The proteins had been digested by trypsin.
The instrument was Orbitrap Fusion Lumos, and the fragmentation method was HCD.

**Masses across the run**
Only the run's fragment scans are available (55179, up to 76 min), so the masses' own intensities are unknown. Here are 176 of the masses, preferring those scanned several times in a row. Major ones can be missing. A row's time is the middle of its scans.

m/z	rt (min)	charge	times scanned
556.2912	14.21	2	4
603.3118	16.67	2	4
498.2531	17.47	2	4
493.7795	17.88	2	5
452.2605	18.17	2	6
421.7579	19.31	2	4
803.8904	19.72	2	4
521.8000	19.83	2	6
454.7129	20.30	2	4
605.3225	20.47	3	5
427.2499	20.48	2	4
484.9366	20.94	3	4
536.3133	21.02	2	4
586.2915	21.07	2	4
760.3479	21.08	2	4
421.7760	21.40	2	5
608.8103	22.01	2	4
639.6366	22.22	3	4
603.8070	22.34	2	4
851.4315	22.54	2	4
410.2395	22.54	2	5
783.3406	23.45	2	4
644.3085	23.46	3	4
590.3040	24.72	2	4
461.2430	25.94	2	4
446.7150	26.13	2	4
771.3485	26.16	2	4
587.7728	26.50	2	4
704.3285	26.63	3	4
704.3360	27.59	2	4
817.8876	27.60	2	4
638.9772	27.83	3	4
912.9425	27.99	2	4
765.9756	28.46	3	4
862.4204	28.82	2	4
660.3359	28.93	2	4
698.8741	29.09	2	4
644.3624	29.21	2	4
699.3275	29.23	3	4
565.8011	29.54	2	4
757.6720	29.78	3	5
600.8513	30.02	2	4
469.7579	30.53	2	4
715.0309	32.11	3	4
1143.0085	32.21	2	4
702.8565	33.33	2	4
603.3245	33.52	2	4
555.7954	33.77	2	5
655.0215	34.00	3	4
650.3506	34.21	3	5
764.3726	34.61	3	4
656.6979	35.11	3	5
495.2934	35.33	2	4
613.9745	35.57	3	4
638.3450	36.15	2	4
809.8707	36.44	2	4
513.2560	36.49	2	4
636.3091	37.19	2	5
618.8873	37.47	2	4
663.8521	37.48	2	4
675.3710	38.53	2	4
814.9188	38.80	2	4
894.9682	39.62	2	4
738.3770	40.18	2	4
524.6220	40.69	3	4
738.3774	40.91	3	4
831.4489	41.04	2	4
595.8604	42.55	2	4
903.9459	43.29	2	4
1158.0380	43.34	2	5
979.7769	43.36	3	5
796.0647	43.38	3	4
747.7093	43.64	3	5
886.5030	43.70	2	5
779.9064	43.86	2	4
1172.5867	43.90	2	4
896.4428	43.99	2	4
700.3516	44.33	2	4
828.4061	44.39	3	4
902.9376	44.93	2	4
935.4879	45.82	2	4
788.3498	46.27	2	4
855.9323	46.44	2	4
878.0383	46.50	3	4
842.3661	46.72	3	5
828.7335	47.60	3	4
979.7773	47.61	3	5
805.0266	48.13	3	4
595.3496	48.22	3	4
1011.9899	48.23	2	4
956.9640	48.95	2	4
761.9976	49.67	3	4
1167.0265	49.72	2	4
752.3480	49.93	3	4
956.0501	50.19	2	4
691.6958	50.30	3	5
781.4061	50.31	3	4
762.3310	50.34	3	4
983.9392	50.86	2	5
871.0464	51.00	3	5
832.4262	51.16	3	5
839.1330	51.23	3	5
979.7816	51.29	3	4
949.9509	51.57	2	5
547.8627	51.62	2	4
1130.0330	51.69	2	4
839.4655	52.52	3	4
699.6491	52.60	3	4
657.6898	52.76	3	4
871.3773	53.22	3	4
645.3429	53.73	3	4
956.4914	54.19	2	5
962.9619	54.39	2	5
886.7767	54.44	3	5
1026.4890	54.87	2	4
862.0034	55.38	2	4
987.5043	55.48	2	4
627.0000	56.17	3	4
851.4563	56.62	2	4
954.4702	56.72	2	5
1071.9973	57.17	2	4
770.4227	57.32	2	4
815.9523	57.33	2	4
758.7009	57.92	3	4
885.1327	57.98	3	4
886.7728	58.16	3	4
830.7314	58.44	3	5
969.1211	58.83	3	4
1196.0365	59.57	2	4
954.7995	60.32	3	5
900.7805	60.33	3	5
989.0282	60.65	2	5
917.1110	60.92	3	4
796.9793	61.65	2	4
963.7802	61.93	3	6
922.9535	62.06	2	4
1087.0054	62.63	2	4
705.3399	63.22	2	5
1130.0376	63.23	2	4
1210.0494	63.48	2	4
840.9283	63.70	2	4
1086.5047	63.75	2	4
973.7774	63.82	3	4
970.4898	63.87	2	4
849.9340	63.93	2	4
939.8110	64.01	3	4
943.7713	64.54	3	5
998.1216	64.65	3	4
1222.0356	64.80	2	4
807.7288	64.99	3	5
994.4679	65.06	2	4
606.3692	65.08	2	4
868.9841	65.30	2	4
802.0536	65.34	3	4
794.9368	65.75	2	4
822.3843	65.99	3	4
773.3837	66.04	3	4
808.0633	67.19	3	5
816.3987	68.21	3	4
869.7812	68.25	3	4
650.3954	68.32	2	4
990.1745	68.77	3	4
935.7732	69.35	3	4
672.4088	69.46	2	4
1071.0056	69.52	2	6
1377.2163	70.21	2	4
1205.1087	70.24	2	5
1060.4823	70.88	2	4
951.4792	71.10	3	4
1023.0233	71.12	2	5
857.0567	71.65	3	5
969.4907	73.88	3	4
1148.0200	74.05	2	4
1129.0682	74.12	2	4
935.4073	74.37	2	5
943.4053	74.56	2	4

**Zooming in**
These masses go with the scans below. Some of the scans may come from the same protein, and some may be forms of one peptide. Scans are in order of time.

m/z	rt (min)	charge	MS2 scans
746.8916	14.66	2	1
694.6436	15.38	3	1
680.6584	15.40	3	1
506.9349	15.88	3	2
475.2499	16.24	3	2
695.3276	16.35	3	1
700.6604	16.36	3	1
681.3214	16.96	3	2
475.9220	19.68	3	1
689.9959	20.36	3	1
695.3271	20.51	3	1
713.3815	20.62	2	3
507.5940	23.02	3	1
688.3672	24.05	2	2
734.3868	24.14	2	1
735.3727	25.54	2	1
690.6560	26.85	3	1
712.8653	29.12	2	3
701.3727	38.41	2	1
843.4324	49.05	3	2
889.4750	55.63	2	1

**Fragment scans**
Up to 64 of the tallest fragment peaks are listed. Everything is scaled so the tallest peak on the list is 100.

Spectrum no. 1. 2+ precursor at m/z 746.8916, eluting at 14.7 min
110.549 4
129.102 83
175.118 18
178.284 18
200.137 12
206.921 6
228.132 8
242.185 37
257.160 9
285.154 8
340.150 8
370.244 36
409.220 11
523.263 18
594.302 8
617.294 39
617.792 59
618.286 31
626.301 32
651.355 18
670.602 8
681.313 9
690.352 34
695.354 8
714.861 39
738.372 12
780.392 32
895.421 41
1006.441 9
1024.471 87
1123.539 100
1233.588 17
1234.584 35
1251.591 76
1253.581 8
Proposed sequence: LKQVEDEKNSFR
Probability correct: 99%
Fragment annotation: 175.118 [y1+ +R], 409.220 [y3+ +SF], 523.263 [y4+ +N], 651.355 [y5+ +K], 780.392 [y6+ +E], 895.421 [y7+ +D], 1024.471 [y8+ +E], 1123.539 [y9+ +V], 1251.591 [y10+ +Q], 626.301 [y10++], 690.352 [y11++ +K], 242.185 [b2+ +LK], 370.244 [b3+ +Q], 1006.441 [y8-H2O+], 1233.588 [y10-H2O+], 1234.584 [y10-NH3+], 617.294 [y10-H2O++], 617.792 [y10-NH3++], 738.372 [precursor-NH3++], 200.137 [int(QV-CO)], 228.132 [int(QV)], 257.160 [int(KQ)]

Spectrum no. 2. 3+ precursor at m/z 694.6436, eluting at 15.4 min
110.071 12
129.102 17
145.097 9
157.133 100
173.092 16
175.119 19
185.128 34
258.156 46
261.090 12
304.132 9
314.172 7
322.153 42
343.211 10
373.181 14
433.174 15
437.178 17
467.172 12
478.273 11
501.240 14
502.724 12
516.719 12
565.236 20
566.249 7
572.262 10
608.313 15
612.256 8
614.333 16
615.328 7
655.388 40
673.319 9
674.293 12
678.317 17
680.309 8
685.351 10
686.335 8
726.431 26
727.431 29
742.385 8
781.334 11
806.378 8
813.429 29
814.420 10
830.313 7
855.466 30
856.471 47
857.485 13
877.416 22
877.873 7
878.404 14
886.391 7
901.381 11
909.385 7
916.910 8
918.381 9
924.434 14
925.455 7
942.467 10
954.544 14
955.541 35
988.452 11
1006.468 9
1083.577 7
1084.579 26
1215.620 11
Proposed sequence: ALEEETKNHEAQIQDM(+15.99)R + an aluminium ion in place of three protons (+23.958 Da) (site open)
Probability correct: 90%
Fragment annotation: 175.119 [y1+ +R], 322.153 [y2+ +M(+15.99)], 437.178 [y3+ +D], 565.236 [y4+ +Q], 678.317 [y5+ +I], 806.378 [y6+ +Q], 877.416 [y7+ +A], 1006.468 [y8+ +E], 572.262 [y9++ +H], 185.128 [b2+ +AL], 314.172 [b3+ +E], 467.172 [b4+ +E(+23.96)], 258.156 [y2-CH4SO+], 373.181 [y3-CH4SO+], 501.240 [y4-CH4SO+], 742.385 [y6-CH4SO+], 942.467 [y8-CH4SO+], 988.452 [y8-H2O+], 157.133 [a2+], 110.071 [immonium H]

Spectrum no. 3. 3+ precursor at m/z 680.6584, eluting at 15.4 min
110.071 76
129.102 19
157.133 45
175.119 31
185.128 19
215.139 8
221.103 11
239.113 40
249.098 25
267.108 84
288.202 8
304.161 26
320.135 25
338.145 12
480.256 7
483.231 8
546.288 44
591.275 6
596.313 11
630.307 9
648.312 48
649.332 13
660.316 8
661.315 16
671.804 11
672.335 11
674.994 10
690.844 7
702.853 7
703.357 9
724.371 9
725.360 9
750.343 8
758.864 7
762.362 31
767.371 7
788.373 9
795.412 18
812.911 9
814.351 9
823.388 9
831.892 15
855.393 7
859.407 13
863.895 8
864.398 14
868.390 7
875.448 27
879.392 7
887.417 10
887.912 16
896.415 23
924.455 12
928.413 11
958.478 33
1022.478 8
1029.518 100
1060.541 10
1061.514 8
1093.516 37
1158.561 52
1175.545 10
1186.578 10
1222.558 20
Proposed sequence: ALEEETKNHEAQIQD(-18.01)M(+15.99)R
Probability correct: 40%
Fragment annotation: 175.119 [y1+ +R], 660.316 [y5+], 788.373 [y6+ +Q], 859.407 [y7+ +A], 863.895 [y14++], 928.413 [y15++ +E], 185.128 [b2+ +AL], 591.275 [b10++], 483.231 [y4-CH4SO+], 596.313 [y5-CH4SO+], 724.371 [y6-CH4SO+], 795.412 [y7-CH4SO+], 924.455 [y8-CH4SO+], 1061.514 [y9-CH4SO+], 831.892 [y14-CH4SO++], 896.415 [y15-CH4SO++], 157.133 [a2+], 110.071 [immonium H], 864.398 [y14++ isotope]

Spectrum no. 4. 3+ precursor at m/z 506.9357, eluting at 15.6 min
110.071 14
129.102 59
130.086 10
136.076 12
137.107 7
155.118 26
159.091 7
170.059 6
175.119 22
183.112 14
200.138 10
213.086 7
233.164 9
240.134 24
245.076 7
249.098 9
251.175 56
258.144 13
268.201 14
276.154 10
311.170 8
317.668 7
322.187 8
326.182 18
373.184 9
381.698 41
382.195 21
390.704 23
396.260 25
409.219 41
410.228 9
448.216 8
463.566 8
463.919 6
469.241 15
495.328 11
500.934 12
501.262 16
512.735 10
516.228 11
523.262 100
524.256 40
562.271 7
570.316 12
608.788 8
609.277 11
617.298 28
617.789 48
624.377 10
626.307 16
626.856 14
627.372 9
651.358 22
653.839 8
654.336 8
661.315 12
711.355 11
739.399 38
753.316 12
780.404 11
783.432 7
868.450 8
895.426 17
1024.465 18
Against scan 1, the neutral mass is about 26.02 Da heavier. The peaks in common include scan 1's y1+, y3+, y4+, y5+, y6+, y7+, y8+ and y10++. Moved by the same mass: scan 1's b2+ to 268.201, b3+ to 396.260.
Proposed sequence: (+26.02)-LKQVEDEKNSFR
Probability correct: 85%
Fragment annotation: 175.119 [y1+ +R], 322.187 [y2+ +F], 409.219 [y3+ +S], 523.262 [y4+ +N], 651.358 [y5+ +K], 326.182 [y5++], 780.404 [y6+ +E], 390.704 [y6++], 895.426 [y7+ +D], 448.216 [y7++], 1024.465 [y8+ +E], 512.735 [y8++], 562.271 [y9++ +V], 626.307 [y10++ +Q], 268.201 [b2+ +(+26.02)-LK], 396.260 [b3+ +Q], 495.328 [b4+ +V], 624.377 [b5+ +E], 739.399 [b6+ +D], 317.668 [y5-NH3++], 381.698 [y6-H2O++], 617.298 [y10-H2O++], 617.789 [y10-NH3++], 251.175 [b2-NH3+], 500.934 [precursor-H2O+++], 501.262 [precursor-NH3+++], 240.134 [int(EK-H2O)], 245.076 [int(ED)], 258.144 [int(EK)]

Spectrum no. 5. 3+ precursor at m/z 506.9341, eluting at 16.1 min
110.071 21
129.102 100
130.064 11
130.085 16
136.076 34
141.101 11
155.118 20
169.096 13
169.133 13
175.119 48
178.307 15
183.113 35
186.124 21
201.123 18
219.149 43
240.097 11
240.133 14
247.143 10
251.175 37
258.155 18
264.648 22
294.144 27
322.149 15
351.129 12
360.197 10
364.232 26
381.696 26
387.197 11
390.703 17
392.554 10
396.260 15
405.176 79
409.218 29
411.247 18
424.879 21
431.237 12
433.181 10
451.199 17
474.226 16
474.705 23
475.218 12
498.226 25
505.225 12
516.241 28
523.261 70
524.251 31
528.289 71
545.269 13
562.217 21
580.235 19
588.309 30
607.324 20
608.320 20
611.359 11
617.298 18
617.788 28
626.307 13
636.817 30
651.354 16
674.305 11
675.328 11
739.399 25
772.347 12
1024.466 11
The same precursor as scan 4. The peaks in common include scan 4's b6+, y1+, y3+, y4+, y5+, y6++, y8+ and y10++.
Proposed sequence: (+26.02)-LKQVEDEKNSFR
Probability correct: 85%
Fragment annotation: 175.119 [y1+ +R], 409.218 [y3+ +SF], 523.261 [y4+ +N], 651.354 [y5+ +K], 390.703 [y6++ +E], 1024.466 [y8+ +ED], 626.307 [y10++ +QV], 396.260 [b3+ +(+26.02)-LKQ], 739.399 [b6+ +VED], 381.696 [y6-H2O++], 617.298 [y10-H2O++], 617.788 [y10-NH3++], 251.175 [b2-NH3+]

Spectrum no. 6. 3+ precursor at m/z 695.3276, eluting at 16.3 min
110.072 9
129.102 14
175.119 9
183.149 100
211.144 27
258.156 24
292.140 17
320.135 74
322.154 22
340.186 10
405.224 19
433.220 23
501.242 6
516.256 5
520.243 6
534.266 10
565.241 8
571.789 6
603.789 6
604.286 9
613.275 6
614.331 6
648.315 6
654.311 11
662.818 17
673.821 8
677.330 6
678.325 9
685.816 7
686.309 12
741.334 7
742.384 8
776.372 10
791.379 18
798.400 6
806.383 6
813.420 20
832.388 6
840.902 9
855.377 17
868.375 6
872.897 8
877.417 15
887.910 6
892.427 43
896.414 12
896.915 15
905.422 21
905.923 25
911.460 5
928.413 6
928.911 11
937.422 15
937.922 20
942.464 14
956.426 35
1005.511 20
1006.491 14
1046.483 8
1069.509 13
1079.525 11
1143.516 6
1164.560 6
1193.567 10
Compared with scan 2, this peptide measures about 2.05 Da heavier. The peaks in common include that scan's y1+, y2+, y4+, y5+, y6+ and y7+.
Proposed sequence: (+26.02)-ALEEETKNHEAQIQDM(+15.99)R
Probability correct: 80%
Fragment annotation: 175.119 [y1+ +R], 322.154 [y2+ +M(+15.99)], 565.241 [y4+ +QD], 678.325 [y5+ +I], 806.383 [y6+ +Q], 877.417 [y7+ +A], 1143.516 [y9+ +HE], 872.897 [y14++], 937.422 [y15++ +E], 211.144 [b2+ +(+26.02)-AL], 340.186 [b3+ +E], 604.286 [b10++], 258.156 [y2-CH4SO+], 501.242 [y4-CH4SO+], 742.384 [y6-CH4SO+], 813.420 [y7-CH4SO+], 942.464 [y8-CH4SO+], 1079.525 [y9-CH4SO+], 1193.567 [y10-CH4SO+], 840.902 [y14-CH4SO++], 905.422 [y15-CH4SO++], 928.413 [y15-H2O++], 928.911 [y15-NH3++], 183.149 [a2+], 110.072 [immonium H], 905.923 [y15-CH4SO++ isotope], 937.922 [y15++ isotope]

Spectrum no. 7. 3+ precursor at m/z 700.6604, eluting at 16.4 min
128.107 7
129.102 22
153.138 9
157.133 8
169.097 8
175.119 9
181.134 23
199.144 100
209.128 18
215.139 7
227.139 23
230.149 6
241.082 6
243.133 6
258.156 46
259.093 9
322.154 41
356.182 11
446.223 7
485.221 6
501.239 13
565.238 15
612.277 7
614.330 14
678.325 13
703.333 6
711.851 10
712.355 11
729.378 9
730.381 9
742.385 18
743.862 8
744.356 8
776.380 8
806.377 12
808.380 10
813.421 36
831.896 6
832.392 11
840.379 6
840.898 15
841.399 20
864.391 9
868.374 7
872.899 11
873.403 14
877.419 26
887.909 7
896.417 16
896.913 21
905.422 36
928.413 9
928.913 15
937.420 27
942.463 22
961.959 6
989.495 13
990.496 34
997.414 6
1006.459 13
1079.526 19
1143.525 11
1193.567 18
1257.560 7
Relative to scan 2, the neutral mass is about 18.05 Da heavier. Recurring here: that scan's y1+, y2+, y4+, y5+, y6+, y7+ and y8+. Shifted by that mass: that scan's b4+ to 485.221.
Proposed sequence: (+42.01)-ALEEETKNHEAQIQDM(+15.99)R
Probability correct: 85%
Fragment annotation: 175.119 [y1+ +R], 322.154 [y2+ +M(+15.99)], 565.238 [y4+ +QD], 678.325 [y5+ +I], 806.377 [y6+ +Q], 877.419 [y7+ +A], 1006.459 [y8+ +E], 1143.525 [y9+ +H], 1257.560 [y10+ +N], 743.862 [y12++ +TK], 808.380 [y13++ +E], 872.899 [y14++ +E], 937.420 [y15++ +E], 227.139 [b2+ +(+42.01)-AL], 356.182 [b3+ +E], 485.221 [b4+ +E], 612.277 [b10++], 832.392 [b14++], 258.156 [y2-CH4SO+], 501.239 [y4-CH4SO+], 742.385 [y6-CH4SO+], 813.421 [y7-CH4SO+], 942.463 [y8-CH4SO+], 1079.526 [y9-CH4SO+], 1193.567 [y10-CH4SO+], 776.380 [y13-CH4SO++], 840.898 [y14-CH4SO++], 864.391 [y14-NH3++], 905.422 [y15-CH4SO++], 928.413 [y15-H2O++], 928.913 [y15-NH3++], 209.128 [b2-H2O+], 199.144 [a2+], 215.139 [int(LE-CO)], 230.149 [int(TK)], 241.082 [int(EE-H2O)], 243.133 [int(LE)], 259.093 [int(EE)], 841.399 [y14-CH4SO++ isotope], 873.403 [y14++ isotope]

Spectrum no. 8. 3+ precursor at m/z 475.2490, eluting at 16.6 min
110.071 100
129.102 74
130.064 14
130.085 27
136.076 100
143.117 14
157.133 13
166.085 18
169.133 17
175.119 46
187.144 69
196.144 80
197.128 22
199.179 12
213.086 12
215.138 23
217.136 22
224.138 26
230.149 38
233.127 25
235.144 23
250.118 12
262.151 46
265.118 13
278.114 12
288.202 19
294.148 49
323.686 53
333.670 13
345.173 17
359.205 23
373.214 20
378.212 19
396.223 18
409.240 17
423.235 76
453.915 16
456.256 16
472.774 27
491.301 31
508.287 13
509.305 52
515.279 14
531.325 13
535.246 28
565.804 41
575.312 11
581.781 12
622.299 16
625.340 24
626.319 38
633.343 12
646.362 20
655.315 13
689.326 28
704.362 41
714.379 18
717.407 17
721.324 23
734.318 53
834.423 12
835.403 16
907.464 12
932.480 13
Proposed sequence: QIAT(-18.01)LHAQVADM(+15.99)K
Probability correct: 80%
Fragment annotation: 294.148 [y2+ +M(+15.99)K], 396.223 [b4+], 509.305 [b5+ +L], 646.362 [b6+ +H], 323.686 [b6++], 717.407 [b7+ +A], 359.205 [b7++], 423.235 [b8++ +Q], 472.774 [b9++ +V], 508.287 [b10++ +A], 565.804 [b11++ +D], 129.102 [y1-H2O+], 130.085 [y1-NH3+], 230.149 [y2-CH4SO+], 515.279 [y5-CH4SO+], 689.326 [y6-H2O+], 345.173 [y6-H2O++], 714.379 [y7-CH4SO+], 224.138 [b2-H2O+], 378.212 [b4-H2O+], 491.301 [b5-H2O+], 453.915 [precursor-CH4SO+++], 110.071 [immonium H]

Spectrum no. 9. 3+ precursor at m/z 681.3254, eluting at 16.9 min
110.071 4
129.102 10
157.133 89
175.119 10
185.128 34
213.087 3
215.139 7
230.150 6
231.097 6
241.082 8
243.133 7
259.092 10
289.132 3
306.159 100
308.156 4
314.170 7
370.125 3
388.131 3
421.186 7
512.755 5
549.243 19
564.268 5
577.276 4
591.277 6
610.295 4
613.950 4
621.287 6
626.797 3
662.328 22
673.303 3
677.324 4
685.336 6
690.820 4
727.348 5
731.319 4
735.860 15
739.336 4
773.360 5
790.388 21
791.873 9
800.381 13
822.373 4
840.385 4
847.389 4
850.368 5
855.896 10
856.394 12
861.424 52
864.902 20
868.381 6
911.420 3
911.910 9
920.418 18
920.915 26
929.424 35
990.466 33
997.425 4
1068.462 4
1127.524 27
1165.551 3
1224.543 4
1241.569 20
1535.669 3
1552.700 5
Relative to scan 2, this peptide measures about 39.95 Da lighter. The peaks in common include that scan's b2+, b3+ and y1+.
Proposed sequence: ALEEETKNHEAQIQDMR
Probability correct: 99%
Fragment annotation: 175.119 [y1+ +R], 306.159 [y2+ +M], 421.186 [y3+ +D], 549.243 [y4+ +Q], 662.328 [y5+ +I], 790.388 [y6+ +Q], 861.424 [y7+ +A], 990.466 [y8+ +E], 1127.524 [y9+ +H], 564.268 [y9++], 1241.569 [y10+ +N], 621.287 [y10++], 685.336 [y11++ +K], 735.860 [y12++ +T], 800.381 [y13++ +E], 864.902 [y14++ +E], 929.424 [y15++ +E], 185.128 [b2+ +AL], 314.170 [b3+ +E], 673.303 [b6+ +EET], 591.277 [b10++], 626.797 [b11++ +A], 690.820 [b12++ +Q], 289.132 [y2-NH3+], 773.360 [y6-NH3+], 1224.543 [y10-NH3+], 727.348 [y12-NH3++], 791.873 [y13-NH3++], 855.896 [y14-H2O++], 856.394 [y14-NH3++], 920.418 [y15-H2O++], 920.915 [y15-NH3++], 157.133 [a2+], 213.087 [int(ET-H2O)], 215.139 [int(LE-CO)], 230.150 [int(TK)], 231.097 [int(ET)], 241.082 [int(EE-H2O)], 243.133 [int(LE)], 259.092 [int(EE)], 110.071 [immonium H]

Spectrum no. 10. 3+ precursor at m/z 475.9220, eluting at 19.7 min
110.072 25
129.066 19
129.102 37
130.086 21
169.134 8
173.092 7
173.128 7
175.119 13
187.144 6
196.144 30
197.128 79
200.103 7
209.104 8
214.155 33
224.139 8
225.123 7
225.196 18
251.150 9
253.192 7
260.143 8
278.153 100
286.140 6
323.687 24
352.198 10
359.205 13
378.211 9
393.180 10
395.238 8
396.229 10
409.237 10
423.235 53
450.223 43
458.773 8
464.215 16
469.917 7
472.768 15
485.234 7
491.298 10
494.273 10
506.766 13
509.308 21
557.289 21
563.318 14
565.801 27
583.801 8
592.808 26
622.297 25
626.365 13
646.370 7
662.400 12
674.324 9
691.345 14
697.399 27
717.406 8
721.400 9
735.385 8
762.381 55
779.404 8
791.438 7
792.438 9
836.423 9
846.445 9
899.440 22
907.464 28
Proposed sequence: QIATLHAQVADMK
Probability correct: 99%
Fragment annotation: 278.153 [y2+ +MK], 393.180 [y3+ +D], 464.215 [y4+ +A], 691.345 [y6+ +QV], 762.381 [y7+ +A], 899.440 [y8+ +H], 450.223 [y8++], 506.766 [y9++ +L], 557.289 [y10++ +T], 592.808 [y11++ +A], 129.102 [y1-H2O+], 130.086 [y1-NH3+], 260.143 [y2-H2O+], 674.324 [y6-NH3+], 583.801 [y11-H2O++], 224.139 [b2-H2O+], 225.123 [b2-NH3+], 509.308 [b5-H2O+], 646.370 [b6-H2O+], 323.687 [b6-H2O++], 717.406 [b7-H2O+], 359.205 [b7-H2O++], 846.445 [b8-NH3+], 423.235 [b8-H2O++], 472.768 [b9-H2O++], 565.801 [b11-H2O++], 214.155 [a2+], 469.917 [precursor-H2O+++], 173.092 [int(AT)], 200.103 [int(AQ)], 209.104 [int(HA)], 251.150 [int(LH)], 286.140 [int(VAD)], 352.198 [int(TLH)], 110.072 [immonium H]

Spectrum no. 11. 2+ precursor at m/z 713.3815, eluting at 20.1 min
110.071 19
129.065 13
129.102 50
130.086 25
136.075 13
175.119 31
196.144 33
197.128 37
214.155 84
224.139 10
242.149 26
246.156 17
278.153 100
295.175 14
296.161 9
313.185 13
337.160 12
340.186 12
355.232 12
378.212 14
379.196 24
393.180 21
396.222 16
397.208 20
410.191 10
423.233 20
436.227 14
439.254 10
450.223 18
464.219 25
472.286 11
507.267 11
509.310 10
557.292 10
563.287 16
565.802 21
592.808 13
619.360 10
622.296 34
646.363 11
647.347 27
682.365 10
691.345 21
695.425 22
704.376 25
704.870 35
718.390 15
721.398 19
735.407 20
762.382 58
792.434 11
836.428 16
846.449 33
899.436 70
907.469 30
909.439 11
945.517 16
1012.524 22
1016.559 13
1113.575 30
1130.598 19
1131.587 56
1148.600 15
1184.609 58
Same neutral mass as scan 10, at another charge and at about the same time. The peaks in common include that scan's y3+, y4+, y6+, y7+, y8+, y8++, y10++ and y11++.
Proposed sequence: QIATLHAQVADMK
Probability correct: 99%
Fragment annotation: 278.153 [y2+ +MK], 393.180 [y3+ +D], 464.219 [y4+ +A], 563.287 [y5+ +V], 691.345 [y6+ +Q], 762.382 [y7+ +A], 899.436 [y8+ +H], 450.223 [y8++], 1012.524 [y9+ +L], 1113.575 [y10+ +T], 557.292 [y10++], 1184.609 [y11+ +A], 592.808 [y11++], 242.149 [b2+ +QI], 313.185 [b3+ +A], 735.407 [b7+], 1148.600 [b11+], 129.102 [y1-H2O+], 130.086 [y1-NH3+], 224.139 [b2-H2O+], 295.175 [b3-H2O+], 296.161 [b3-NH3+], 396.222 [b4-H2O+], 397.208 [b4-NH3+], 509.310 [b5-H2O+], 646.363 [b6-H2O+], 647.347 [b6-NH3+], 718.390 [b7-NH3+], 846.449 [b8-NH3+], 423.233 [b8-H2O++], 945.517 [b9-NH3+], 1016.559 [b10-NH3+], 1130.598 [b11-H2O+], 1131.587 [b11-NH3+], 565.802 [b11-H2O++], 214.155 [a2+], 704.376 [precursor-H2O++], 704.870 [precursor-NH3++], 337.160 [int(HAQ)], 436.227 [int(HAQV)], 110.071 [immonium H]

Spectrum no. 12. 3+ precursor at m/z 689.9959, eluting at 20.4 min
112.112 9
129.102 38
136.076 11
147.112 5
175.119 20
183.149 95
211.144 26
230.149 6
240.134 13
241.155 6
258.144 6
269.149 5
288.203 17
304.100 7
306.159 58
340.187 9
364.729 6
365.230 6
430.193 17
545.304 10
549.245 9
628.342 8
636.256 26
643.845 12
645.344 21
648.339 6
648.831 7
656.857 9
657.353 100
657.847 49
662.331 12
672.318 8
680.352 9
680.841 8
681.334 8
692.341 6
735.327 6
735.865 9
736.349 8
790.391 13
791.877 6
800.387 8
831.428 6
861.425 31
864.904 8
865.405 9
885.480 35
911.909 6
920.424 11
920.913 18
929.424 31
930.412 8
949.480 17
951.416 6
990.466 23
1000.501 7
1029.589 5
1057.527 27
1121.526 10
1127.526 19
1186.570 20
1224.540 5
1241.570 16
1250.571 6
Compared with scan 9, the neutral mass is about 26.01 Da heavier. Shared peaks include that scan's y7+, y8+, y9+, y10+, y12++, y13++, y14++ and y15++. Shifted by that mass: that scan's b2+ to 211.144, b3+ to 340.187.
Proposed sequence: (+26.02)-ALEEETKNHEAQIQDMR
Probability correct: 85%
Fragment annotation: 175.119 [y1+ +R], 306.159 [y2+ +M], 549.245 [y4+ +QD], 662.331 [y5+ +I], 790.391 [y6+ +Q], 861.425 [y7+ +A], 990.466 [y8+ +E], 1127.526 [y9+ +H], 1241.570 [y10+ +N], 735.865 [y12++ +TK], 800.387 [y13++ +E], 864.904 [y14++ +E], 929.424 [y15++ +E], 211.144 [b2+ +(+26.02)-AL], 340.187 [b3+ +E], 1224.540 [y10-NH3+], 920.424 [y15-H2O++], 920.913 [y15-NH3++], 183.149 [a2+], 230.149 [int(TK)], 865.405 [y14++ isotope]

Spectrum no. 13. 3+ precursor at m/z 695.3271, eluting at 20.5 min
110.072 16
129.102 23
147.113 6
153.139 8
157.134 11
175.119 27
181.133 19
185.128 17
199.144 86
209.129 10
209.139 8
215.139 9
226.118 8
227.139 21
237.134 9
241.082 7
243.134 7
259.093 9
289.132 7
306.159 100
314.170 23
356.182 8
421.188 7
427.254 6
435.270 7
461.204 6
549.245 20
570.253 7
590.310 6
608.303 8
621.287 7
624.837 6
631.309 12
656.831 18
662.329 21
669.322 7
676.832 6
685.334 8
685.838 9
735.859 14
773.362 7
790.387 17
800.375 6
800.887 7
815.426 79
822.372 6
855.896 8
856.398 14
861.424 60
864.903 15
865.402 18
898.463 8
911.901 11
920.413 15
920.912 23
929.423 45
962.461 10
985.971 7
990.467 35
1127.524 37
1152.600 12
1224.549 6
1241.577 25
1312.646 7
Relative to scan 7, the neutral mass is about 16.00 Da lighter. The peaks in common include that scan's b2+, b3+ and y1+. Shifted by that mass: scan 7's y2+ to 306.159, y4+ to 549.245, y5+ to 662.329, y6+ to 790.387, y7+ to 861.424.
Proposed sequence: (+42.01)-ALEEETKNHEAQIQDMR
Probability correct: 85%
Fragment annotation: 175.119 [y1+ +R], 306.159 [y2+ +M], 421.188 [y3+ +D], 549.245 [y4+ +Q], 662.329 [y5+ +I], 790.387 [y6+ +Q], 861.424 [y7+ +A], 990.467 [y8+ +E], 1127.524 [y9+ +H], 1241.577 [y10+ +N], 621.287 [y10++], 685.334 [y11++ +K], 735.859 [y12++ +T], 800.375 [y13++ +E], 864.903 [y14++ +E], 929.423 [y15++ +E], 985.971 [y16++ +L], 227.139 [b2+ +(+42.01)-AL], 356.182 [b3+ +E], 289.132 [y2-NH3+], 773.362 [y6-NH3+], 1224.549 [y10-NH3+], 855.896 [y14-H2O++], 920.413 [y15-H2O++], 920.912 [y15-NH3++], 209.129 [b2-H2O+], 199.144 [a2+], 215.139 [int(LE-CO)], 241.082 [int(EE-H2O)], 243.134 [int(LE)], 259.093 [int(EE)], 110.072 [immonium H], 685.838 [y11++ isotope], 856.398 [y14-H2O++ isotope], 865.402 [y14++ isotope]

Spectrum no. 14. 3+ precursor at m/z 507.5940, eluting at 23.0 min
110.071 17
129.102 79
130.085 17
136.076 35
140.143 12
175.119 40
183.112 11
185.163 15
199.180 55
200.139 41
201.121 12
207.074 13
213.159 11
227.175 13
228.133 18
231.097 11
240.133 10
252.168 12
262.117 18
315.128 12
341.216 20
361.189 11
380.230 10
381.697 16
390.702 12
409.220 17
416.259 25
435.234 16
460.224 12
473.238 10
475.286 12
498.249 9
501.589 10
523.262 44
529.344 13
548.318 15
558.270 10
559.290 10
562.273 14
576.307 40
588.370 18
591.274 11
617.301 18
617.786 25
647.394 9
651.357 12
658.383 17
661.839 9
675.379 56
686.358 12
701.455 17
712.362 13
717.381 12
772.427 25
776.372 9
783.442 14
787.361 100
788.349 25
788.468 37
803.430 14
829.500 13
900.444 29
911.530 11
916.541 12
Against scan 1, the neutral mass is about 27.99 Da heavier. The peaks in common include scan 1's y1+, y3+, y4+ and y5+.
Proposed sequence: (+27.99)-LKQVEDEKNSFR
Probability correct: 80%
Fragment annotation: 175.119 [y1+ +R], 409.220 [y3+ +SF], 523.262 [y4+ +N], 651.357 [y5+ +K], 390.702 [y6++ +E], 562.273 [y9++ +VED], 381.697 [y6-H2O++], 617.301 [y10-H2O++], 617.786 [y10-NH3++], 252.168 [b2-H2O+], 380.230 [b3-H2O+], 501.589 [precursor-H2O+++]

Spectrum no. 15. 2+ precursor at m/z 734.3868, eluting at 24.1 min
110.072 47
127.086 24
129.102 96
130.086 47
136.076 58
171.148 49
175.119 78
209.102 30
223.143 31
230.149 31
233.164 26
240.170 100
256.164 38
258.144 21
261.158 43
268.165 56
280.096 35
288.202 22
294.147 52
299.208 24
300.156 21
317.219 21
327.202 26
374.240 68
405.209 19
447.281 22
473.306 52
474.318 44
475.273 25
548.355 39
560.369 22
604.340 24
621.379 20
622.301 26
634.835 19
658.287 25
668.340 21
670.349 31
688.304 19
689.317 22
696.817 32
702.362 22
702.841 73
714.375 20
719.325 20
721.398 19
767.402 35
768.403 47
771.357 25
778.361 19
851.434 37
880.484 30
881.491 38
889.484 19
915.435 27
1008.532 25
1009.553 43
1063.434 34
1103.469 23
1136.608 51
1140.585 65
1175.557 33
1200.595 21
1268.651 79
Proposed sequence: unassigned

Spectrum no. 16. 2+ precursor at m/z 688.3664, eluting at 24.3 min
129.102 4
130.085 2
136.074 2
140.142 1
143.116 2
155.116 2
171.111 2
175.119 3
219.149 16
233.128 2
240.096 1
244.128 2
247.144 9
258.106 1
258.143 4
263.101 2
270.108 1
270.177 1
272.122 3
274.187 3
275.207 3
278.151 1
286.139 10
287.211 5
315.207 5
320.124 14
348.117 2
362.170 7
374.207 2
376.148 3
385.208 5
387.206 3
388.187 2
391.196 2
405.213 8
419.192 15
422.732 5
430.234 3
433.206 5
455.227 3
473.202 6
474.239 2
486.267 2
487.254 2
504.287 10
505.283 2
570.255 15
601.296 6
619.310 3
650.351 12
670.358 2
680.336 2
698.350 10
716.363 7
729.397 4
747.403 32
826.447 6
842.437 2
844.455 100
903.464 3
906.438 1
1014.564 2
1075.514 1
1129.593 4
Proposed sequence: VFDGIPPPYDKK
Probability correct: 99%
Fragment annotation: 275.207 [y2+ +KK], 650.351 [y5+ +PYD], 747.403 [y6+ +P], 374.207 [y6++], 844.455 [y7+ +P], 422.732 [y7++], 1014.564 [y9+ +GI], 1129.593 [y10+ +D], 247.144 [b2+ +VF], 362.170 [b3+ +D], 419.192 [b4+ +G], 129.102 [y1-H2O+], 130.085 [y1-NH3+], 729.397 [y6-H2O+], 826.447 [y7-H2O+], 219.149 [a2+], 391.196 [a4+], 143.116 [int(GI-CO)], 171.111 [int(GI)], 244.128 [int(DK)], 263.101 [int(FD)], 286.139 [int(DGI)], 320.124 [int(FDG)], 376.148 [int(PYD)], 433.206 [int(FDGI)], 455.227 [int(PPPY)], 473.202 [int(PPYD)], 570.255 [int(PPPYD)], 601.296 [int(PPYDK)], 698.350 [int(PPPYDK)], 136.074 [immonium Y]

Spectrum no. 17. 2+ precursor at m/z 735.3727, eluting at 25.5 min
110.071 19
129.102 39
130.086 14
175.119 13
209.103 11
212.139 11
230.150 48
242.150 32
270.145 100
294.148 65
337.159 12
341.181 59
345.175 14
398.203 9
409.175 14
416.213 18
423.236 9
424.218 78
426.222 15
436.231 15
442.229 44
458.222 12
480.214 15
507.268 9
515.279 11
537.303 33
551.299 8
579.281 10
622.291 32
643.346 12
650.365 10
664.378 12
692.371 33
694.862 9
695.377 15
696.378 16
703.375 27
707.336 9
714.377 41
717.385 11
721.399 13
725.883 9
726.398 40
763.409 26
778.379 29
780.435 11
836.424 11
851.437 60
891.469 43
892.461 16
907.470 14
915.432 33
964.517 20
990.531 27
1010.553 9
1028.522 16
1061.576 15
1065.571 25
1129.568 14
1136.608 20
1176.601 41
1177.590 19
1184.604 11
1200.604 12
Proposed sequence: (+27.99)-QIATLHAQVADM(+15.99)K
Probability correct: 90%
Fragment annotation: 294.148 [y2+ +M(+15.99)K], 409.175 [y3+ +D], 480.214 [y4+ +A], 579.281 [y5+ +V], 707.336 [y6+ +Q], 778.379 [y7+ +A], 915.432 [y8+ +H], 458.222 [y8++], 1028.522 [y9+ +L], 1129.568 [y10+ +T], 1200.604 [y11+ +A], 270.145 [b2+ +(+27.99)-QI], 341.181 [b3+ +A], 442.229 [b4+ +T], 692.371 [b6+ +LH], 763.409 [b7+ +A], 891.469 [b8+ +Q], 990.531 [b9+ +V], 1061.576 [b10+ +A], 1176.601 [b11+ +D], 129.102 [y1-H2O+], 130.086 [y1-NH3+], 230.150 [y2-CH4SO+], 345.175 [y3-CH4SO+], 416.213 [y4-CH4SO+], 515.279 [y5-CH4SO+], 714.377 [y7-CH4SO+], 851.437 [y8-CH4SO+], 426.222 [y8-CH4SO++], 964.517 [y9-CH4SO+], 1065.571 [y10-CH4SO+], 1136.608 [y11-CH4SO+], 424.218 [b4-H2O+], 537.303 [b5-H2O+], 242.150 [a2+], 664.378 [a6+], 703.375 [precursor-CH4SO++], 209.103 [int(HA)], 337.159 [int(HAQ)], 423.236 [int(ATLH)], 436.231 [int(HAQV)], 110.071 [immonium H]

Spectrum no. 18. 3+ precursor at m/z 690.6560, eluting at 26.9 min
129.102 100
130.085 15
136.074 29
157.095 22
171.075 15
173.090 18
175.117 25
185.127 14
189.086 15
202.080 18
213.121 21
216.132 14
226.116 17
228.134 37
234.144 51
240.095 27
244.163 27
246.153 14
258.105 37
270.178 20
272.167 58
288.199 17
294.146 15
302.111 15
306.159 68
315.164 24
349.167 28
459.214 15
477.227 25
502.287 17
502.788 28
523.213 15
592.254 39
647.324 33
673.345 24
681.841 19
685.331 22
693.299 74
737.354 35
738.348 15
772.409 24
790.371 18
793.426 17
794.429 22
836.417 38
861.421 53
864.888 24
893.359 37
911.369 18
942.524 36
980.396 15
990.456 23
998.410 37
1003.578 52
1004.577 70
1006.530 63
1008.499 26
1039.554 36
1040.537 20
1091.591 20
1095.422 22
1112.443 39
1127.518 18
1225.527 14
Proposed sequence: (+27.99)-ALEEETKNHEAQIQDMR
Probability correct: 35%
Fragment annotation: 175.117 [y1+ +R], 306.159 [y2+ +M], 790.371 [y6+], 861.421 [y7+ +A], 990.456 [y8+ +E], 1127.518 [y9+ +H], 685.331 [y11++ +KN], 864.888 [y14++ +EET], 213.121 [b2+ +(+27.99)-AL], 185.127 [a2+]

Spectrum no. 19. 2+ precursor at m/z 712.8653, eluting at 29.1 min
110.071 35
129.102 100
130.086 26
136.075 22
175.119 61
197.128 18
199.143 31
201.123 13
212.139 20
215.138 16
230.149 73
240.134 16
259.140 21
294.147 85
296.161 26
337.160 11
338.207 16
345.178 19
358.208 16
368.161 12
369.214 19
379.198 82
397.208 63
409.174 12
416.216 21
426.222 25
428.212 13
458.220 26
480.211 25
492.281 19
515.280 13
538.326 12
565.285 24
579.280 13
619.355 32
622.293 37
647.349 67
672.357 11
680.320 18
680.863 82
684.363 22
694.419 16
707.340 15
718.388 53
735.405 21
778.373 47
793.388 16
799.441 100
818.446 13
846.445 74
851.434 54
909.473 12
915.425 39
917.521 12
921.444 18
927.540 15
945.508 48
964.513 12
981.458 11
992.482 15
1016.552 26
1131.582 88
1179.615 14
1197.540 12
Compared with scan 17, this peptide measures about 45.01 Da lighter. Shared peaks include that scan's y2+, y3+, y4+, y5+, y6+, y7+, y8+ and y8++. Moved by the same mass: scan 17's b3+ to 296.161, b4+ to 397.208, b6+ to 647.349, b7+ to 718.388, b8+ to 846.445.
Proposed sequence: (-17.03)-QIATLHAQVADM(+15.99)K
Probability correct: 99%
Fragment annotation: 294.147 [y2+ +M(+15.99)K], 409.174 [y3+ +D], 480.211 [y4+ +A], 579.280 [y5+ +V], 707.340 [y6+ +Q], 778.373 [y7+ +A], 915.425 [y8+ +H], 458.220 [y8++], 565.285 [y10++ +TL], 296.161 [b3+ +(-17.03)-QIA], 397.208 [b4+ +T], 647.349 [b6+ +LH], 718.388 [b7+ +A], 846.445 [b8+ +Q], 945.508 [b9+ +V], 1016.552 [b10+ +A], 1131.582 [b11+ +D], 129.102 [y1-H2O+], 130.086 [y1-NH3+], 230.149 [y2-CH4SO+], 345.178 [y3-CH4SO+], 416.216 [y4-CH4SO+], 515.280 [y5-CH4SO+], 851.434 [y8-CH4SO+], 426.222 [y8-CH4SO++], 964.513 [y9-CH4SO+], 379.198 [b4-H2O+], 492.281 [b5-H2O+], 197.128 [a2+], 369.214 [a4+], 619.355 [a6+], 818.446 [a8+], 917.521 [a9+], 680.863 [precursor-CH4SO++], 215.138 [int(TL)], 337.160 [int(HAQ)], 110.071 [immonium H]

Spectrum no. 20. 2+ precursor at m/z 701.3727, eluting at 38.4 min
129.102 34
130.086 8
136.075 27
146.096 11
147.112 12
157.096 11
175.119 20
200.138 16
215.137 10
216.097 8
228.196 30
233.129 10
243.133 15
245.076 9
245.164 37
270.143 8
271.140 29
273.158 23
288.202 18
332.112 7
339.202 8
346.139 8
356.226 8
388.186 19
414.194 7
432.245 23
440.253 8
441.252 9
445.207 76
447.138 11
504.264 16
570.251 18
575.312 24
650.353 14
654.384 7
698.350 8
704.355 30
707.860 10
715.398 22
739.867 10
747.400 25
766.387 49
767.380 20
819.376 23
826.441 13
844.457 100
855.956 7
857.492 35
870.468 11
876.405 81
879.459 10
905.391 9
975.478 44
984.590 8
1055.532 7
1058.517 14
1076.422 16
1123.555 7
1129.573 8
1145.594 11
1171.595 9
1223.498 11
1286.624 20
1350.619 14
Against scan 16, this peptide measures about 26.01 Da heavier. Shared peaks include that scan's y5+, y6+, y7+ and y10+. Moved by the same mass: that scan's b2+ to 273.158, b3+ to 388.186, b4+ to 445.207.
Proposed sequence: (+26.02)-VFDGIPPPYDKK
Probability correct: 90%
Fragment annotation: 147.112 [y1+ +K], 650.353 [y5+], 747.400 [y6+ +P], 844.457 [y7+ +P], 1129.573 [y10+ +DGI], 273.158 [b2+ +(+26.02)-VF], 388.186 [b3+ +D], 445.207 [b4+ +G], 129.102 [y1-H2O+], 130.086 [y1-NH3+], 826.441 [y7-H2O+], 245.164 [a2+], 570.251 [int(PPPYD)], 698.350 [int(PPPYDK)], 136.075 [immonium Y]

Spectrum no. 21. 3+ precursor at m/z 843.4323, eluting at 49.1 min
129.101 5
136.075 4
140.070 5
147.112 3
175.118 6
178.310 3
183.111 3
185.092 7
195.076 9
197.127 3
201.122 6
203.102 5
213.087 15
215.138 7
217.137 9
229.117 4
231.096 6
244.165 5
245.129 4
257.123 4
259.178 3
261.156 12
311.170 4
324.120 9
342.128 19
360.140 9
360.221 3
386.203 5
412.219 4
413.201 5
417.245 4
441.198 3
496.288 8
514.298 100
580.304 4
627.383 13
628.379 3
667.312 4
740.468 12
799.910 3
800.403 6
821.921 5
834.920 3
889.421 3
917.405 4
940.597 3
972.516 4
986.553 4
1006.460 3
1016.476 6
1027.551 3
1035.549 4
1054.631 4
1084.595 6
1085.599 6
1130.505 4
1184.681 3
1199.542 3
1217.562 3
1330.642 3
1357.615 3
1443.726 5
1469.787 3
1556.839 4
Proposed sequence: ETEVSSNQLHSYVNSILIPGVGGK
Probability correct: 90%
Fragment annotation: 147.112 [y1+ +K], 261.156 [y3+ +GG], 360.221 [y4+ +V], 417.245 [y5+ +G], 514.298 [y6+ +P], 627.383 [y7+ +I], 740.468 [y8+ +L], 940.597 [y10+ +SI], 1054.631 [y11+ +N], 1035.549 [y20++], 231.096 [b2+ +ET], 360.140 [b3+ +E], 129.101 [y1-H2O+], 213.087 [b2-H2O+], 342.128 [b3-H2O+], 441.198 [b4-H2O+], 1357.615 [b12-H2O+], 203.102 [a2+], 183.111 [int(SI-H2O)], 201.122 [int(SI)], 229.117 [int(EV)], 311.170 [int(PGVG)], 136.075 [immonium Y]

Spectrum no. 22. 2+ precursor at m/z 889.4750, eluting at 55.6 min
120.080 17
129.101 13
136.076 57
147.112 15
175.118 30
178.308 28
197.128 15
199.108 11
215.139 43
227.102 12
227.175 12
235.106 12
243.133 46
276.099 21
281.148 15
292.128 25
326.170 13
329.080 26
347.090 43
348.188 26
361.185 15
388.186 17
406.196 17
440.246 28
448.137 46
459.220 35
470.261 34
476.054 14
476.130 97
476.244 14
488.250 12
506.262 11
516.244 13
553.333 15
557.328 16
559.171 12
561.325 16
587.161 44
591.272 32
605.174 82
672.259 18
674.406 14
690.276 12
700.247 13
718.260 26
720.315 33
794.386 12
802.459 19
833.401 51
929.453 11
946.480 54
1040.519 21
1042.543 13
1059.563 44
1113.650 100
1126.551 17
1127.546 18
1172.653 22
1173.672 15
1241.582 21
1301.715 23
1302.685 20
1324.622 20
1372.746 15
Proposed sequence: ELYAGMPTIQITALEK
Probability correct: 99%
Fragment annotation: 147.112 [y1+ +K], 561.325 [y5+], 674.406 [y6+ +I], 802.459 [y7+ +Q], 1113.650 [y10+ +PTI], 557.328 [y10++], 1301.715 [y12+ +GM], 1372.746 [y13+ +A], 243.133 [b2+ +EL], 406.196 [b3+ +Y], 129.101 [y1-H2O+], 388.186 [b3-H2O+], 459.220 [b4-H2O+], 516.244 [b5-H2O+], 215.139 [a2+], 292.128 [int(YAG)], 348.188 [int(LYA)], 440.246 [int(PTIQ)], 553.333 [int(PTIQI)], 136.076 [immonium Y]

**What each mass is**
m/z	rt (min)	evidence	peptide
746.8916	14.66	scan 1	LKQVEDEKNSFR
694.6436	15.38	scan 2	ALEEETKNHEAQIQDM(+15.99)R with an aluminium ion in place of three protons (+23.958 Da) (unlocalised)
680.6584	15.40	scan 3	ALEEETKNHEAQIQD(-18.01)M(+15.99)R (only a guess)
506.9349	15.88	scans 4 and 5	(+26.02)-LKQVEDEKNSFR
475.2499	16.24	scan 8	QIAT(-18.01)LHAQVADM(+15.99)K (uncertain)
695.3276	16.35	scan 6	(+26.02)-ALEEETKNHEAQIQDM(+15.99)R (uncertain)
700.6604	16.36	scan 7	(+42.01)-ALEEETKNHEAQIQDM(+15.99)R
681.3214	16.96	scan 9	ALEEETKNHEAQIQDMR
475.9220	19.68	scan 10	QIATLHAQVADMK
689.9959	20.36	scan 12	(+26.02)-ALEEETKNHEAQIQDMR
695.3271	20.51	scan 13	(+42.01)-ALEEETKNHEAQIQDMR
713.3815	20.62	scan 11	QIATLHAQVADMK
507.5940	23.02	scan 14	(+27.99)-LKQVEDEKNSFR (uncertain)
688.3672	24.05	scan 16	VFDGIPPPYDKK
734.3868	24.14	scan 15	unlabelled
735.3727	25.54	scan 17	(+27.99)-QIATLHAQVADM(+15.99)K
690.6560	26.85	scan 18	(+27.99)-ALEEETKNHEAQIQDMR (only a guess)
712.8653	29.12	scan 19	(-17.03)-QIATLHAQVADM(+15.99)K
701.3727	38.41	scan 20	(+26.02)-VFDGIPPPYDKK
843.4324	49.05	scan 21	ETEVSSNQLHSYVNSILIPGVGGK
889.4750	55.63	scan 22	ELYAGMPTIQITALEK